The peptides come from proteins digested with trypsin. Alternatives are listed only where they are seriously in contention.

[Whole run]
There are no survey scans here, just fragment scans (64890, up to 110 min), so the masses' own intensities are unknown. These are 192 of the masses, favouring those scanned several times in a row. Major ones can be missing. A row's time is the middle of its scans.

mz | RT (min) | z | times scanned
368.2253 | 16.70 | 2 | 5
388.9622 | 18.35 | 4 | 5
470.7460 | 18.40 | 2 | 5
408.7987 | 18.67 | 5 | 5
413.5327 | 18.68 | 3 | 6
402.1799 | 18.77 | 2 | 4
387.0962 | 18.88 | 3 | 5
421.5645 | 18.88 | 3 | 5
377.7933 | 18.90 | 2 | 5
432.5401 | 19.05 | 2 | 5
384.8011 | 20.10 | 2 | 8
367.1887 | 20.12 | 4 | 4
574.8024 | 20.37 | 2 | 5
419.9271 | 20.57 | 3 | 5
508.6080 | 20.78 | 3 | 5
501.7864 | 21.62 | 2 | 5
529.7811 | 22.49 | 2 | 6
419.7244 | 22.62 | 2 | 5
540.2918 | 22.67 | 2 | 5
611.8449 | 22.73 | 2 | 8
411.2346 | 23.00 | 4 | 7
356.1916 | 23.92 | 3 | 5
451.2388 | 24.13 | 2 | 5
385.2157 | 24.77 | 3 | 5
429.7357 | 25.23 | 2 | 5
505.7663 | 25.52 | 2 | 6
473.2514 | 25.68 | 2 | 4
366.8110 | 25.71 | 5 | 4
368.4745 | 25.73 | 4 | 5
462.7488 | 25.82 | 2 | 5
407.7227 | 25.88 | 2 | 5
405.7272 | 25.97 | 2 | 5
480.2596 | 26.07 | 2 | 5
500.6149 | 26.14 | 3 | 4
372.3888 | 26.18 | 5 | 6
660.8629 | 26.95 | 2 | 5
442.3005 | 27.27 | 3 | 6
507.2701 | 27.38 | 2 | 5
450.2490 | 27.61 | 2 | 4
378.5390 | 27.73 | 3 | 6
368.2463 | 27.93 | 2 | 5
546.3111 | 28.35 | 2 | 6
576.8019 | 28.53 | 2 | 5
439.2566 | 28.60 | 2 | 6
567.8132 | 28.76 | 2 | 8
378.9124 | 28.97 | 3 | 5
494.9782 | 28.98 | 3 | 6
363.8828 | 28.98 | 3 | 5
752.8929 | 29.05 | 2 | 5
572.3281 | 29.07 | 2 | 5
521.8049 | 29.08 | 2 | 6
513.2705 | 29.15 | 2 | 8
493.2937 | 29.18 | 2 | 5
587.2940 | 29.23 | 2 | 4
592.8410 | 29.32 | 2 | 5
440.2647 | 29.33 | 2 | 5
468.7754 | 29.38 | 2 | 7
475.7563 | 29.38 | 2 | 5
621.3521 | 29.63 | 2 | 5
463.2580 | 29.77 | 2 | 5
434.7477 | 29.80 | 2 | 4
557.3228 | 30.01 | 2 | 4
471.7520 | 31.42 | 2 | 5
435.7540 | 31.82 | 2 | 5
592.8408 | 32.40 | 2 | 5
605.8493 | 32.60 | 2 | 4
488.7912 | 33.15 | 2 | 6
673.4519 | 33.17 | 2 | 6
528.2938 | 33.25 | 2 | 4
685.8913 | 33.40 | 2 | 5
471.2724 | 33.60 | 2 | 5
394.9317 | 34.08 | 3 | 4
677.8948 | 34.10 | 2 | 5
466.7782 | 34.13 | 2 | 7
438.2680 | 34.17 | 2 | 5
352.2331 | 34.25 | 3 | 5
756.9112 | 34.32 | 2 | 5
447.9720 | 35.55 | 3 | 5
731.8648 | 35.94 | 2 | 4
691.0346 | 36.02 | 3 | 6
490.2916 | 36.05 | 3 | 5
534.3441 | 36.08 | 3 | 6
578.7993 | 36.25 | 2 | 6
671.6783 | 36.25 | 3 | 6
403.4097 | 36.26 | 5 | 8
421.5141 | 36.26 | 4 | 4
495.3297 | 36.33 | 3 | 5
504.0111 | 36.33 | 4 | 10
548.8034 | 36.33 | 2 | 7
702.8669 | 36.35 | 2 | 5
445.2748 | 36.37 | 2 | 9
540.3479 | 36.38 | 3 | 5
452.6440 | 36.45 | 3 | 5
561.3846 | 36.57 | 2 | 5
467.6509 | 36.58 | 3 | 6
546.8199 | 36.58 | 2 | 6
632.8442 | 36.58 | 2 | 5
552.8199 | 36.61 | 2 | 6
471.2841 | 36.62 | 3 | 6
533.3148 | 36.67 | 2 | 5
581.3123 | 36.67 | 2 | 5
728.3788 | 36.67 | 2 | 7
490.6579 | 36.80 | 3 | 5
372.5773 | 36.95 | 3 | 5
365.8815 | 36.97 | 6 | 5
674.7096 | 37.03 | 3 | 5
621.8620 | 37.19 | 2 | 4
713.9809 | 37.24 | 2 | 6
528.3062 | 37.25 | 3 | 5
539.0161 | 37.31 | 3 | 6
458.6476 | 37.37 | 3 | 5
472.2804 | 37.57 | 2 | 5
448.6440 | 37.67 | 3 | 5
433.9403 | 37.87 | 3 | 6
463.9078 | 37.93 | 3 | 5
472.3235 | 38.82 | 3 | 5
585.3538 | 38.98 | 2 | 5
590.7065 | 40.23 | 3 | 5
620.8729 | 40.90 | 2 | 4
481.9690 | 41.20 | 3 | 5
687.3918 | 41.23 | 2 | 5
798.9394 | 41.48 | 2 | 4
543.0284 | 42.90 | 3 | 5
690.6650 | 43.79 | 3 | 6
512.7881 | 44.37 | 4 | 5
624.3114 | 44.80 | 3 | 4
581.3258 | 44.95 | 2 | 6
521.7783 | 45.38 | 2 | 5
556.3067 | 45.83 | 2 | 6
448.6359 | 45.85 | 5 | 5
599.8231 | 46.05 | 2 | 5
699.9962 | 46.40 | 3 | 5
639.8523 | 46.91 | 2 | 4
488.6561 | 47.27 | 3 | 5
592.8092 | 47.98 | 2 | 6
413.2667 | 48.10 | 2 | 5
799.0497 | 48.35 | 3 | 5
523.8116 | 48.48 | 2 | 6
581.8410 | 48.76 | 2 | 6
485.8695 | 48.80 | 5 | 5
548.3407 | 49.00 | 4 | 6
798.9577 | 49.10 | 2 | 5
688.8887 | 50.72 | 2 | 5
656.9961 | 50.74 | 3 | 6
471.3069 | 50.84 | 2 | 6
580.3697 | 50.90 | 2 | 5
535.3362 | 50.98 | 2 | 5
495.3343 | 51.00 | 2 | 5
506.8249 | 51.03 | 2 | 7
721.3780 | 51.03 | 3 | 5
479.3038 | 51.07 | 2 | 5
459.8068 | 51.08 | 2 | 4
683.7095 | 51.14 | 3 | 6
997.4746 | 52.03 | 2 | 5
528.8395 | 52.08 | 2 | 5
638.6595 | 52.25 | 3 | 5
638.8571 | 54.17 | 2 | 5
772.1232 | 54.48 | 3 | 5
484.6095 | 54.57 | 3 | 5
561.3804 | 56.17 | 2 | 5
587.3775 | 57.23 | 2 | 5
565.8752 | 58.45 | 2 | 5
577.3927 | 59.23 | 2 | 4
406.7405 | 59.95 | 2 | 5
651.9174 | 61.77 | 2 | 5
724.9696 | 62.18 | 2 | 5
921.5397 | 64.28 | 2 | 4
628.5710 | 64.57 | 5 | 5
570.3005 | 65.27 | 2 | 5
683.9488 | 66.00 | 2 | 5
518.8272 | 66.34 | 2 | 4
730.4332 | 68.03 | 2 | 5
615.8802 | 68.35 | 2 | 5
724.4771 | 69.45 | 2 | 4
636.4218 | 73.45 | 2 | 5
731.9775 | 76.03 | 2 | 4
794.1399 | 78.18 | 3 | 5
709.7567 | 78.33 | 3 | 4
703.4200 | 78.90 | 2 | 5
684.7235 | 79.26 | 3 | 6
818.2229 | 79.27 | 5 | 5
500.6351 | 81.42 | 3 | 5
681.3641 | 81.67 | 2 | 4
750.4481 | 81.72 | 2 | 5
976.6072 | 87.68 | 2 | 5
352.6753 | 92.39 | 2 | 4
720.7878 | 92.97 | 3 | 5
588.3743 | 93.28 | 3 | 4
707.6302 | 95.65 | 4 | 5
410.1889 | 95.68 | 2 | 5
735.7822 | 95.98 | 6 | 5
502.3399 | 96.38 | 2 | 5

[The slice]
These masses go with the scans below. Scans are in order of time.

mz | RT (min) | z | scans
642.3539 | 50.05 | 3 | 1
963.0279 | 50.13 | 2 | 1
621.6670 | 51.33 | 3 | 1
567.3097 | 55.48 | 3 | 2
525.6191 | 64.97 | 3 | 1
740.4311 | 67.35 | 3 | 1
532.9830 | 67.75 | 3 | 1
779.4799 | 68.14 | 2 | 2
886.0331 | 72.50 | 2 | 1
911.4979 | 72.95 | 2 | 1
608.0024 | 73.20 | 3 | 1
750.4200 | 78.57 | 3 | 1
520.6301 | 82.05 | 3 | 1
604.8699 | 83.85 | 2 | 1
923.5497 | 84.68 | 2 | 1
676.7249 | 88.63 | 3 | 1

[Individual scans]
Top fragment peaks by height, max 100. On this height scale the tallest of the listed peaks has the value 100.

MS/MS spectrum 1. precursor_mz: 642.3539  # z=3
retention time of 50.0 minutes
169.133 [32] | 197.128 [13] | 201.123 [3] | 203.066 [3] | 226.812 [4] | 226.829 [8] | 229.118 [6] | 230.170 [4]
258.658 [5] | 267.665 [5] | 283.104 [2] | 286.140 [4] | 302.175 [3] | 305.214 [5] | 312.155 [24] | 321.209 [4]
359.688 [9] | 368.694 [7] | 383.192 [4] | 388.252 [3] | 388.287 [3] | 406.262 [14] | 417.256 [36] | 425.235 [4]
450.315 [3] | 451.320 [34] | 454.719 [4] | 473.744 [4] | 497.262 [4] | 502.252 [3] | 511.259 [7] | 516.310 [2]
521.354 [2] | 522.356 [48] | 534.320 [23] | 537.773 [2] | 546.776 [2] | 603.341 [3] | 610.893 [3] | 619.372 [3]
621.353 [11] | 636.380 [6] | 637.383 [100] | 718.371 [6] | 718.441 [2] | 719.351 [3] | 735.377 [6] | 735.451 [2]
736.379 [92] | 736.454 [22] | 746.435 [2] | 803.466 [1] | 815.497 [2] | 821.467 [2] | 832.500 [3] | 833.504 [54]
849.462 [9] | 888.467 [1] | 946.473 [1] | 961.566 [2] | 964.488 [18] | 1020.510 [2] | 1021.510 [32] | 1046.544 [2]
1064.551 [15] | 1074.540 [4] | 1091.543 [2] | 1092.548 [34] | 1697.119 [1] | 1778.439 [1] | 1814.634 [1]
Proposed peptide: [+304.2071]-TQSDIDGAPVDAK[+304.2071]
Estimated probability: 99%
Peak assignments:
- 637.383: y3
- 736.379: b4
- 833.504: y5
- 522.356: y2
- 417.256: y5^2
- 451.320: y1
- 1092.548: b8
- 169.133: internal PV-28
- 1021.510: b7
- 312.155: internal PVD
- 534.320: b2
- 736.454: y4
- 964.488: b6
- 1064.551: a8
- 406.262: b1
- 197.128: internal PV
- 621.353: b3
- 849.462: b5
- 718.371: b4-18
- 229.118: internal DI
- 305.214: cleaved tag
- 1074.540: b8-18
- 383.192: internal APVD
- 286.140: internal IDG
- 203.066: internal SD
- 603.341: b3-18
- 619.372: y3-18
- 719.351: b4-17
- 201.123: internal DI-28
- 821.467: a5
- 516.310: b2-18
- 961.566: y7
- 815.497: y5-18
- 718.441: y4-18
- 946.473: b6-18

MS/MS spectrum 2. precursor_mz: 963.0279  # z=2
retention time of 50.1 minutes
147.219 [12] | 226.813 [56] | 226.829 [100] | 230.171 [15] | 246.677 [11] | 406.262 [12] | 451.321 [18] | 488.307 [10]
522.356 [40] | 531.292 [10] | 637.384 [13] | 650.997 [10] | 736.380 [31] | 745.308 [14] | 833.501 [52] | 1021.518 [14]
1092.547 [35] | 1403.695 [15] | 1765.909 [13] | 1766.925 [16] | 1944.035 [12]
Same neutral mass as scan 1, at another charge and at about the same time. Recurring here: that scan's b1, b4, b7, b8, y1, y2, y3 and y5.
Proposed peptide: [+304.2071]-TQSDIDGAPVDAK[+304.2071]
Estimated probability: 99%
Peak assignments:
- 833.501: y5
- 522.356: y2
- 1092.547: b8
- 736.380: b4
- 451.321: y1
- 1403.695: b11
- 1021.518: b7
- 637.384: y3
- 406.262: b1

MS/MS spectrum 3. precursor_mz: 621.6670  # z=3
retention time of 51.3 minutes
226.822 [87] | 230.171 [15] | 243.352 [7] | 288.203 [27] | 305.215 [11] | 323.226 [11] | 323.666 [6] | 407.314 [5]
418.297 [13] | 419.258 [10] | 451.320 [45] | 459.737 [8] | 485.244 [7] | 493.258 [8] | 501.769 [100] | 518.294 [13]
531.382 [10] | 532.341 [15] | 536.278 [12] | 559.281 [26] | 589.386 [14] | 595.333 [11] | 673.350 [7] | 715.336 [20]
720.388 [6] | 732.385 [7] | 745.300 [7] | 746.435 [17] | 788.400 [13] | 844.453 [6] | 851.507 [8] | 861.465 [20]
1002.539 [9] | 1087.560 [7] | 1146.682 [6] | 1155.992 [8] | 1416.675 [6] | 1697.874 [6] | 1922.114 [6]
Proposed peptide: [+304.2071]-NLVDN[+0.9840]NRVDTEIR
Estimated probability: 99%
Peak assignments:
- 501.769: y8^2
- 288.203: y2
- 559.281: y9^2
- 861.465: b5
- 746.435: b4
- 532.341: b2
- 518.294: y4
- 788.400: b11^2
- 305.215: cleaved tag
- 419.258: b1
- 1002.539: y8
- 493.258: y8-17^2
- 485.244: internal N[+0.9840]NRV
- 673.350: b9^2
- 732.385: y6

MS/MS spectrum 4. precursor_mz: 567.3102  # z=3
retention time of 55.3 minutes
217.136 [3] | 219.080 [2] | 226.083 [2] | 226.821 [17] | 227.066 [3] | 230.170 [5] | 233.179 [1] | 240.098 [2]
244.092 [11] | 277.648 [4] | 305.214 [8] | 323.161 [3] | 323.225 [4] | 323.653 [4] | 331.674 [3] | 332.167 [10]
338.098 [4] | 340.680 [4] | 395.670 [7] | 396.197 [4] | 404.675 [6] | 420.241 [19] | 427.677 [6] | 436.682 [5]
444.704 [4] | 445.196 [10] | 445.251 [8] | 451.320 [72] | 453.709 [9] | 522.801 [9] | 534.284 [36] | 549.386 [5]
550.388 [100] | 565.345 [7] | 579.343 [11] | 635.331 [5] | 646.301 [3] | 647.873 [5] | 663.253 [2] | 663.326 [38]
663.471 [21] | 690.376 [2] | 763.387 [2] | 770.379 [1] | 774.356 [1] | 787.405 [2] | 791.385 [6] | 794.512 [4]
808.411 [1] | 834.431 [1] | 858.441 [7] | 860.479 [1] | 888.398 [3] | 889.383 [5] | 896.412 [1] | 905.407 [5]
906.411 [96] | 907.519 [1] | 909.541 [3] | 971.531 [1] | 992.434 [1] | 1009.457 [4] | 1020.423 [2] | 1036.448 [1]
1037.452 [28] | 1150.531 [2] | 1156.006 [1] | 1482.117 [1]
Proposed peptide: [+304.2071]-DNEQDMIVK[+304.2071]
Estimated probability: 99%
Peak assignments:
- 550.388: y2
- 906.411: b5
- 451.320: y1
- 663.326: b3
- 534.284: b2
- 1037.452: b6
- 663.471: y3
- 420.241: b1
- 244.092: internal NE
- 305.214: cleaved tag
- 791.385: b4
- 635.331: a3
- 889.383: b5-17
- 1009.457: a6
- 794.512: y4
- 909.541: y5
- 646.301: b3-17
- 888.398: b5-18
- 1020.423: b6-17
- 1150.531: b7
- 763.387: a4
- 226.083: internal NE-18
- 774.356: b4-17

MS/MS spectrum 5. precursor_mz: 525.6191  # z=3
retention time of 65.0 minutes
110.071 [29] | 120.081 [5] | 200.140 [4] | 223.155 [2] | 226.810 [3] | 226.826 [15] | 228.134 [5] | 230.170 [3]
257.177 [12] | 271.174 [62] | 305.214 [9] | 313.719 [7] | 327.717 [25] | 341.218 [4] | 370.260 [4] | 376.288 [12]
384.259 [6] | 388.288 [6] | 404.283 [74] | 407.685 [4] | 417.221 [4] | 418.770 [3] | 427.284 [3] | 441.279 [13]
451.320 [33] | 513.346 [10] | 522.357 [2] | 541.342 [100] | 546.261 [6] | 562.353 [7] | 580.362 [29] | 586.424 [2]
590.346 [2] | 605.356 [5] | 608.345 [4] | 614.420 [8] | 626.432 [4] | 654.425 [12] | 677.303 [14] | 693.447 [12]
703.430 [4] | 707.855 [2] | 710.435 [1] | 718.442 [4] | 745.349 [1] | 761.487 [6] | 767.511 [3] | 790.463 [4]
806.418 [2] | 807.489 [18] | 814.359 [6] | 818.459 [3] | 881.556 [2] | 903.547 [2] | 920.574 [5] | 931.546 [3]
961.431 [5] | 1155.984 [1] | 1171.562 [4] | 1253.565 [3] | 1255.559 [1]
Proposed peptide: [+304.2071]-VPIFHMEAGNR
Estimated probability: 99%
Peak assignments:
- 404.283: b1
- 110.071: imm(H)
- 677.303: y6
- 376.288: a1
- 305.214: cleaved tag
- 614.420: b3
- 546.261: y5
- 814.359: y7
- 761.487: b4
- 961.431: y8
- 120.081: imm(F)
- 407.685: y7^2
- 1171.562: y10
- 417.221: y4
- 586.424: a3
Another precursor seems to contribute: [+304.2071]-VHIINLEK[+304.2071]/3 at m/z 525.34, with y1 451.320, b2 541.342, y2 580.362, b3 654.425, y3 693.447, b4 767.511, y4 807.489, b5 881.556, y5 920.574

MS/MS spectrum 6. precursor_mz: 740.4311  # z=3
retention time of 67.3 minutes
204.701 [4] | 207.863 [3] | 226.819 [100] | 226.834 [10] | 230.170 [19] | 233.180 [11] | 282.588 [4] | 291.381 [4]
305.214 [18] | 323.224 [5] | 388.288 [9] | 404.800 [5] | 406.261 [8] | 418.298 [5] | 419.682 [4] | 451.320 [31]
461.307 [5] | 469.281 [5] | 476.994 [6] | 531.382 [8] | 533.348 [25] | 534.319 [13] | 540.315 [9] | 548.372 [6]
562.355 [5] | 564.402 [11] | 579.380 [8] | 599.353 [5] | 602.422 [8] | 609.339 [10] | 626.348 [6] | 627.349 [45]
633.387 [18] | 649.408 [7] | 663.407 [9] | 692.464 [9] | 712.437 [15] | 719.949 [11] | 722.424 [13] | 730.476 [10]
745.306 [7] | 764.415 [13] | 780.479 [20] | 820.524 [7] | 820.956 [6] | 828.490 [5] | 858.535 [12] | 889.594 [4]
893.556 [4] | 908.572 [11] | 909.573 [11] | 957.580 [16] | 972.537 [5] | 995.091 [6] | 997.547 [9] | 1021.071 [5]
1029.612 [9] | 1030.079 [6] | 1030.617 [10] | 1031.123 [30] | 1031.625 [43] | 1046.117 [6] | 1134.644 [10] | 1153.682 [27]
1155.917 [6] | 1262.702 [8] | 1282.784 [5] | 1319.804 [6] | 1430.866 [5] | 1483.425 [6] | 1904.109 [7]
Proposed peptide: [+304.2071]-LLAQQFEQHQIQK[+304.2071]
Estimated probability: 99%
Peak assignments:
- 451.320: y1
- 305.214: cleaved tag
- 957.580: y5
- 764.415: b10^2
- 858.535: b5
- 730.476: b4
- 1134.644: b7
- 692.464: y3
- 579.380: y2
- 602.422: b3
- 531.382: b2
- 1262.702: b8
- 820.524: y4
- 820.956: b11^2
- 418.298: b1
- 562.355: y2-17

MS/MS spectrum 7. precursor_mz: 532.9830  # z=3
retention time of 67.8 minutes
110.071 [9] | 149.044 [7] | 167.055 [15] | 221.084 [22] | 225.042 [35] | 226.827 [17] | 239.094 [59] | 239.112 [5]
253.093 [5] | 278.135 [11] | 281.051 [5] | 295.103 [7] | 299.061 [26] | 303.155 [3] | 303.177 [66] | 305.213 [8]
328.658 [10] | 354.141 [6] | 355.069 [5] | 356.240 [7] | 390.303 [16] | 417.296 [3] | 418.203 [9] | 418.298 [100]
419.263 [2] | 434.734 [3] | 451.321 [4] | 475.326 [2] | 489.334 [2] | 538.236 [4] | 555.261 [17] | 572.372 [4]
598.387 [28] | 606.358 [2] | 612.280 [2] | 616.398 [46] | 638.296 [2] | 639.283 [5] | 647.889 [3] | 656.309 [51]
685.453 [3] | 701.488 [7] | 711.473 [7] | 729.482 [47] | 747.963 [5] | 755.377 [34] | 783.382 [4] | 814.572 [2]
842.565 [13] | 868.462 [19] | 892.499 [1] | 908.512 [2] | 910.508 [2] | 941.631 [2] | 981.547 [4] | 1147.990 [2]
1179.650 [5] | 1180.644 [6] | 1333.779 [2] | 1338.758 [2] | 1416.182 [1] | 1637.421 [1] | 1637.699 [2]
Proposed peptide: [+304.2071]-IPTLLVTHDQR
Estimated probability: 99%
Peak assignments:
- 418.298: b1
- 303.177: y2
- 656.309: y5
- 729.482: b4
- 616.398: b3
- 755.377: y6
- 598.387: b3-18
- 868.462: y7
- 555.261: y4
- 390.303: a1
- 842.565: b5
- 278.135: y4^2
- 328.658: y5^2
- 418.203: y3
- 110.071: imm(H)
- 305.213: cleaved tag
- 711.473: b4-18
- 701.488: a4
- 354.141: internal THD
- 1180.644: y10 13C
- 253.093: internal HD
- 639.283: y5-17
- 239.112: internal TH
- 1179.650: y10
- 981.547: y8
- 538.236: y4-17
- 434.734: y7^2
- 647.889: b9^2
- 941.631: b6
- 638.296: y5-18
- 814.572: a5

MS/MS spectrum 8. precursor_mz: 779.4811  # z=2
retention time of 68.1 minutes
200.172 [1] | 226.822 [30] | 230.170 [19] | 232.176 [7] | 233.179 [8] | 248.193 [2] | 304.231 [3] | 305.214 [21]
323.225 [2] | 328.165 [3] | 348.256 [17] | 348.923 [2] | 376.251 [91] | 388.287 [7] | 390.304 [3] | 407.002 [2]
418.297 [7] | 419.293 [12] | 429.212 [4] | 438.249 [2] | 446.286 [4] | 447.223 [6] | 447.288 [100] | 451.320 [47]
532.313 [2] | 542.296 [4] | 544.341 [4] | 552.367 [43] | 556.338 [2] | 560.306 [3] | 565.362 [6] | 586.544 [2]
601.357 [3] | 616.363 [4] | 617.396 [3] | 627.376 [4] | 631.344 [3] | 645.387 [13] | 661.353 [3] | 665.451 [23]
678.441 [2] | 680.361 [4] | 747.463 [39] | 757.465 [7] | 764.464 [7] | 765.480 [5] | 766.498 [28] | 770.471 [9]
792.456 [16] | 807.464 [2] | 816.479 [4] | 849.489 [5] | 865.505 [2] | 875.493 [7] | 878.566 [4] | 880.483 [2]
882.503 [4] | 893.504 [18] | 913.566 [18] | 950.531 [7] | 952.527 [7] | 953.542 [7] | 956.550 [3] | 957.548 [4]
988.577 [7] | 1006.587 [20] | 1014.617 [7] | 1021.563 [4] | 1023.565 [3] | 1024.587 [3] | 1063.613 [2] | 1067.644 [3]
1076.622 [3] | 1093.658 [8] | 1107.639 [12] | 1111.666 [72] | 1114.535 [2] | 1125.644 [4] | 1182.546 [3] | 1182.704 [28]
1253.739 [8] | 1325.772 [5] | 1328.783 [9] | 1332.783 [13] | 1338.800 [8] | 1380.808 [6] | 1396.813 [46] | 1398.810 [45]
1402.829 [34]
Proposed peptide: [+304.2071]-AAPTFTLTK[+304.2071]
Estimated probability: 99%
Peak assignments:
- 447.288: b2
- 376.251: b1
- 1111.666: y7
- 451.320: y1
- 552.367: y2
- 1182.704: y8
- 766.498: y4
- 665.451: y3
- 305.214: cleaved tag
- 1006.587: b7
- 893.504: b6
- 913.566: y5
- 348.256: a1
- 792.456: b5
- 645.387: b4
- 1107.639: b8
- 419.293: a2
- 770.471: precursor-18^2
- 1093.658: y7-18
- 764.464: a5
- 875.493: b6-18
- 1014.617: y6
- 988.577: b7-18
- 447.223: internal PTFT
- 627.376: b4-18
- 544.341: b3
- 661.353: internal PTFTLT
- 560.306: internal PTFTL
- 617.396: a4
- 556.338: y7^2
- 865.505: a6
Another precursor seems to contribute: [+304.2071]-LM[+15.9949]DLSINK[+304.2071]/2 at m/z 779.46, with y2 565.362, y3 678.441, b3 680.361, y4 765.480, y5 878.566

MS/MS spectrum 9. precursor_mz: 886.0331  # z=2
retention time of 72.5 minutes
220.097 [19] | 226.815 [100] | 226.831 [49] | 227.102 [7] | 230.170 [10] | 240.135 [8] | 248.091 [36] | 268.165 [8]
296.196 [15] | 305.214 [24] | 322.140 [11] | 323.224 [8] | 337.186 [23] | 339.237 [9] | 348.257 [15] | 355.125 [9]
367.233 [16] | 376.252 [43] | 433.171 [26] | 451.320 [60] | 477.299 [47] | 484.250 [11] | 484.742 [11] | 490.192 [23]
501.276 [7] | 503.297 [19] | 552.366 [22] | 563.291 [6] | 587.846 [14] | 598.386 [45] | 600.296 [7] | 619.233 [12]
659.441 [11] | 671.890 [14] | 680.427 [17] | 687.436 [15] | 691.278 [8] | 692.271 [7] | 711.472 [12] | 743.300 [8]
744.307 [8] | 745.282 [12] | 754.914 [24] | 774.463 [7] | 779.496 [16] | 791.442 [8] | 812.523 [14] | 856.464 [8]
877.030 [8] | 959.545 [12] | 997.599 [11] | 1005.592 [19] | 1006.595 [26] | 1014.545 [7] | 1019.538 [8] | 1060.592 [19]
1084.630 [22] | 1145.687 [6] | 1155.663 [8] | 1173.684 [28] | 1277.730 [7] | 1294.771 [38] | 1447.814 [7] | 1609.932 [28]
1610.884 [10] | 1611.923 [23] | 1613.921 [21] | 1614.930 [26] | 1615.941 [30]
Proposed peptide: [+304.2071]-ATPLSGQTIFK[+304.2071]
Estimated probability: 99%
Peak assignments:
- 451.320: y1
- 477.299: b2
- 598.386: y2
- 376.252: b1
- 1294.771: y9
- 1173.684: b9
- 305.214: cleaved tag
- 1084.630: y7
- 1060.592: b8
- 687.436: b4
- 348.257: a1
- 812.523: y4
- 711.472: y3
- 959.545: b7
- 659.441: a4
- 997.599: y6
- 877.030: precursor-18^2
- 1155.663: b9-18
- 1277.730: y9-17
- 774.463: b5
- 1145.687: a9

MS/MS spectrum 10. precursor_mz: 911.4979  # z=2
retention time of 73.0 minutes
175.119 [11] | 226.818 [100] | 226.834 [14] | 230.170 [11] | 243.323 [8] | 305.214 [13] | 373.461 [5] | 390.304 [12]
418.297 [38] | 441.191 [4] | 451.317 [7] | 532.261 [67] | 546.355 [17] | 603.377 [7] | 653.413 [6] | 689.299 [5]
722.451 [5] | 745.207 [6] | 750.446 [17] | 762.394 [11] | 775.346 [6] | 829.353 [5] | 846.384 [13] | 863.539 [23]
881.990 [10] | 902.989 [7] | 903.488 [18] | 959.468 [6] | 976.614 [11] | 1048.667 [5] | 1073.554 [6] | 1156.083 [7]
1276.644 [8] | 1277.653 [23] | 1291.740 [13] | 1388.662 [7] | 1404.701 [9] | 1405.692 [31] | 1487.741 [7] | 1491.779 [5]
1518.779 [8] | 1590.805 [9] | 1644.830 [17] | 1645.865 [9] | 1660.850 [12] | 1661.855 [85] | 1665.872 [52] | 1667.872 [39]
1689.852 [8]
Proposed peptide: [+304.2071]-LQGFIIAQDYGHR
Estimated probability: 99%
Peak assignments:
- 532.261: y4
- 418.297: b1
- 750.446: b4
- 546.355: b2
- 305.214: cleaved tag
- 846.384: y7
- 390.304: a1
- 175.119: y1
- 976.614: b6
- 1404.701: y12
- 1276.644: y11
- 902.989: precursor-17^2
- 603.377: b3
- 775.346: y6
- 959.468: y8
- 829.353: y7-17
- 722.451: a4

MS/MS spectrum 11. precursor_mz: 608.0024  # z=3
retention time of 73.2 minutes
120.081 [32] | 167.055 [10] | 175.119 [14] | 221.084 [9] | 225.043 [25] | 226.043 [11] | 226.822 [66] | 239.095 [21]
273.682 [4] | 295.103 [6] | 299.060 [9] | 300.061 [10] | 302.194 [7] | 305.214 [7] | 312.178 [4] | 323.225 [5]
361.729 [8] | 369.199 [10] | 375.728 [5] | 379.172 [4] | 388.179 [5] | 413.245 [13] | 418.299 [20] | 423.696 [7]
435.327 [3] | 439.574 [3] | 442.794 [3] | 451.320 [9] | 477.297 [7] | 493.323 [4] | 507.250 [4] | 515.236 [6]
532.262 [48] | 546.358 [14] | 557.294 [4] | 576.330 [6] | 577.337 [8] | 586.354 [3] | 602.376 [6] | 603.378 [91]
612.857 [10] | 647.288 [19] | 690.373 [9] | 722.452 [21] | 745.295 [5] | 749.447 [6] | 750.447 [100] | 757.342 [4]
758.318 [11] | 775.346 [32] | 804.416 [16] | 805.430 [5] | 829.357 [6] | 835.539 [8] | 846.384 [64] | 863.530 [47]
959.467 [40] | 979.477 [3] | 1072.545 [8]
The same neutral mass as scan 10, in a different charge state and at about the same time. Shared peaks include scan 10's b2, b3, b4, y1, y4, y6, y7 and y8.
Proposed peptide: [+304.2071]-LQGFIIAQDYGHR
Estimated probability: 99%
Peak assignments:
- 750.447: b4
- 603.378: b3
- 846.384: y7
- 532.262: y4
- 863.530: b5
- 959.467: y8
- 120.081: imm(F)
- 775.346: y6
- 722.452: a4
- 418.299: b1
- 647.288: y5
- 175.119: y1
- 546.358: b2
- 758.318: y6-17
- 369.199: y3
- 835.539: a5
- 1072.545: y9
- 305.214: cleaved tag
- 423.696: y7^2
- 829.357: y7-17
- 515.236: y4-17
- 388.179: y6^2
- 379.172: y6-18^2
- 757.342: y6-18
- 312.178: y2
- 586.354: b3-17

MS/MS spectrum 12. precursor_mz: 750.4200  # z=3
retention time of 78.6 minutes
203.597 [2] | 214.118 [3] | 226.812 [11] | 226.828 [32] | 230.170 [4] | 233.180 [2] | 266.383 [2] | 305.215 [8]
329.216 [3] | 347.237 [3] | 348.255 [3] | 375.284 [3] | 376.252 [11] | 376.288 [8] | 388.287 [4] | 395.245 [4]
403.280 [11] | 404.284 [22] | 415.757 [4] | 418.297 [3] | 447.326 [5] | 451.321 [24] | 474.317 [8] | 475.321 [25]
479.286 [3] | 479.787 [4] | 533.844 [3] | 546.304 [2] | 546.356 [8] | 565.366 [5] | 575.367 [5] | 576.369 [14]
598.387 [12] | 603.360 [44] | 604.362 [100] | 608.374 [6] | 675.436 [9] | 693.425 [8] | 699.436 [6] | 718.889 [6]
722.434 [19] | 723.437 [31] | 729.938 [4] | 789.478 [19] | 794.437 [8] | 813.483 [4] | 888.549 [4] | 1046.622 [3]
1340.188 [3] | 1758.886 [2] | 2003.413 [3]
Proposed peptide: [+304.2071]-ALSVNVSAENFNTFK[+304.2071]
Estimated probability: 99%
Peak assignments:
- 451.321: y1
- 789.478: b5
- 576.369: b3
- 598.387: y2
- 376.252: b1
- 675.436: b4
- 305.215: cleaved tag
- 699.436: y3
- 813.483: y4
- 888.549: b6
- 348.255: a1
- 1046.622: b8

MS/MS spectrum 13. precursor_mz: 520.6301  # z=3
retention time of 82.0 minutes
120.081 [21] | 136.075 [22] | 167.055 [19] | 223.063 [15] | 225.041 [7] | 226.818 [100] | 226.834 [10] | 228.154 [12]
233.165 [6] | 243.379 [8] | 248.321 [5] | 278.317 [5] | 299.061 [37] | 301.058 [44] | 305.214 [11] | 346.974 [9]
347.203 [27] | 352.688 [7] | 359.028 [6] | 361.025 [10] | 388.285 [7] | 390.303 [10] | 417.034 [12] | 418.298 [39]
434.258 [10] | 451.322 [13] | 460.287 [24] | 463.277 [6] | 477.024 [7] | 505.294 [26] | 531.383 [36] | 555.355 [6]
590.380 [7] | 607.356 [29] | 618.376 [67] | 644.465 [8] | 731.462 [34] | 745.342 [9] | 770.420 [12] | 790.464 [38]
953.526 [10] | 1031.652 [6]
Proposed peptide: [+304.2071]-LLSGDYFIATR
Estimated probability: 99%
Peak assignments:
- 418.298: b1
- 790.464: b5
- 531.383: b2
- 607.356: y5
- 347.203: y3
- 460.287: y4
- 136.075: imm(Y)
- 120.081: imm(F)
- 770.420: y6
- 305.214: cleaved tag
- 390.303: a1
- 953.526: b6

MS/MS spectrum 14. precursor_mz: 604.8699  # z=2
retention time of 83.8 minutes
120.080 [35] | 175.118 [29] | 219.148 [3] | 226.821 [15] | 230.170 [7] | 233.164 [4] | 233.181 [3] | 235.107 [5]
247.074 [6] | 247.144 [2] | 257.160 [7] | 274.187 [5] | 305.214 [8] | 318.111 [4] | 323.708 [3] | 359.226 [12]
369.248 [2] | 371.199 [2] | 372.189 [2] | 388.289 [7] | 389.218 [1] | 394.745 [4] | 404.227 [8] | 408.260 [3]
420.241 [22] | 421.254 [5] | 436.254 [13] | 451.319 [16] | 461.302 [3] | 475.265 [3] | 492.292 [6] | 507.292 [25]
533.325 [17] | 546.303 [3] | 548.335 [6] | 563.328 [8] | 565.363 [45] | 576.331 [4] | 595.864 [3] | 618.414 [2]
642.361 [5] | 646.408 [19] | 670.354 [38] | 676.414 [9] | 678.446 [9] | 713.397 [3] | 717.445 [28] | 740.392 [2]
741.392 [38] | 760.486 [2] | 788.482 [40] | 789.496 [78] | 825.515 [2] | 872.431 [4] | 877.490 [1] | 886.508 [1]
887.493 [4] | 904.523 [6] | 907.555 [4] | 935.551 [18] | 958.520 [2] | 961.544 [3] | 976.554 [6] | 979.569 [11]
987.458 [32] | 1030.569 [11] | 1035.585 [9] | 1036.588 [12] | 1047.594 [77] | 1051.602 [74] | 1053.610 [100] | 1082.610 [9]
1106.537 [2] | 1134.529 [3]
Proposed peptide: [+304.2071]-DIIAAFVR
Estimated probability: 99%
Peak assignments:
- 789.496: y7
- 788.482: b5
- 120.080: imm(F)
- 175.118: y1
- 717.445: b4
- 420.241: b1
- 646.408: b3
- 935.551: b6
- 533.325: b2
- 676.414: y6
- 563.328: y5
- 305.214: cleaved tag
- 404.227: y3-17
- 257.160: y2-17
- 492.292: y4
- 274.187: y2
- 421.254: y3
- 907.555: a6
- 595.864: precursor-18^2
- 475.265: y4-17
- 546.303: y5-17
- 618.414: a3
- 760.486: a5
- 369.248: internal IIAA
- 389.218: internal AAFV

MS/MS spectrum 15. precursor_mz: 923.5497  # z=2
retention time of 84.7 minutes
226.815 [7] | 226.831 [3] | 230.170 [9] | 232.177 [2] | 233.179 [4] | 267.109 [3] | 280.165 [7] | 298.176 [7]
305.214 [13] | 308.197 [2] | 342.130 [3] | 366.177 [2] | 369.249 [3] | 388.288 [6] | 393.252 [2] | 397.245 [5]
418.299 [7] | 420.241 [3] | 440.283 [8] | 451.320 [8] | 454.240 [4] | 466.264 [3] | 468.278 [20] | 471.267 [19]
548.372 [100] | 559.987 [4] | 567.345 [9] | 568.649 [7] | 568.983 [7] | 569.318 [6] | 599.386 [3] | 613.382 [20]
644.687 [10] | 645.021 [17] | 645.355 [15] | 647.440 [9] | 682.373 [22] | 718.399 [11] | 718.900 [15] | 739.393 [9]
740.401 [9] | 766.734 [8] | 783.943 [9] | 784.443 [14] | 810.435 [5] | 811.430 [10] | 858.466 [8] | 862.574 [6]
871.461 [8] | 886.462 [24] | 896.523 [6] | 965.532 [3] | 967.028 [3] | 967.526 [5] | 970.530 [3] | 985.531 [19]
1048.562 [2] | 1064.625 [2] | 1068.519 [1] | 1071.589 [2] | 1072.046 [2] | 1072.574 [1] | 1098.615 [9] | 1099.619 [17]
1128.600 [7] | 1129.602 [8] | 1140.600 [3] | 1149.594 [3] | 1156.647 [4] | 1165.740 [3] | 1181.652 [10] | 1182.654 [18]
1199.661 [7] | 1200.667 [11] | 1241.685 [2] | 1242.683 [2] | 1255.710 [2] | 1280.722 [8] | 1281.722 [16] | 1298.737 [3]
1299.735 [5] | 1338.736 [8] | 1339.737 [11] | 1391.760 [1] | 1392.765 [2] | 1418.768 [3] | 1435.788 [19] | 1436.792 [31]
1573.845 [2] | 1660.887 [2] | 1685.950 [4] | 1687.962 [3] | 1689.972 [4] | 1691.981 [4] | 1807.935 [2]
Proposed peptide: [+304.2071]-YVDGFVLTVPK[+304.2071]
Estimated probability: 99%
Peak assignments:
- 548.372: y2
- 886.462: b5
- 682.373: b3
- 468.278: b1
- 985.531: b6
- 305.214: cleaved tag
- 1181.652: b8-18
- 1098.615: b7
- 647.440: y3
- 567.345: b2
- 739.393: b4
- 858.466: a5
- 1280.722: b9-18
- 440.283: a1
- 451.320: y1
- 1199.661: b8
- 280.165: internal TVP-18
- 298.176: internal TVP
- 967.526: b6-18
- 1298.737: b9

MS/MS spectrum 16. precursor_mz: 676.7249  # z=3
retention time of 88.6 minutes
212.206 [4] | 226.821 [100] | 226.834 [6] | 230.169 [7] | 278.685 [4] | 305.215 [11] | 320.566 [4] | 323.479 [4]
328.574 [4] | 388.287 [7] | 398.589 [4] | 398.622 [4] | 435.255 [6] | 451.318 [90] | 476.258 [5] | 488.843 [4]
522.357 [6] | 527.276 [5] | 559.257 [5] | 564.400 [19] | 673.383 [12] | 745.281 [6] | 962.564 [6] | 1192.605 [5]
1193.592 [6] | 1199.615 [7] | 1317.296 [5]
Proposed peptide: not identified

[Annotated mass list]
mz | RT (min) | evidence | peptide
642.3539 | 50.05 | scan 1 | [+304.2071]-TQSDIDGAPVDAK[+304.2071]
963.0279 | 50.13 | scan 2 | [+304.2071]-TQSDIDGAPVDAK[+304.2071]
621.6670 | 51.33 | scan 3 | [+304.2071]-NLVDN[+0.9840]NRVDTEIR
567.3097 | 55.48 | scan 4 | [+304.2071]-DNEQDMIVK[+304.2071]
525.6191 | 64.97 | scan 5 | [+304.2071]-VPIFHMEAGNR
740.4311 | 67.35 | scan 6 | [+304.2071]-LLAQQFEQHQIQK[+304.2071]
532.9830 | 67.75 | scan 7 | [+304.2071]-IPTLLVTHDQR
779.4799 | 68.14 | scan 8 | [+304.2071]-AAPTFTLTK[+304.2071]
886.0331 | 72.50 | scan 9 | [+304.2071]-ATPLSGQTIFK[+304.2071]
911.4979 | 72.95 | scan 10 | [+304.2071]-LQGFIIAQDYGHR
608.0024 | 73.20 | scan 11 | [+304.2071]-LQGFIIAQDYGHR
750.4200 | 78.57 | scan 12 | [+304.2071]-ALSVNVSAENFNTFK[+304.2071]
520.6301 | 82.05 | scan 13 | [+304.2071]-LLSGDYFIATR
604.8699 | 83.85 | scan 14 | [+304.2071]-DIIAAFVR
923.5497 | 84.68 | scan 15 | [+304.2071]-YVDGFVLTVPK[+304.2071]
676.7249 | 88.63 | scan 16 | unknown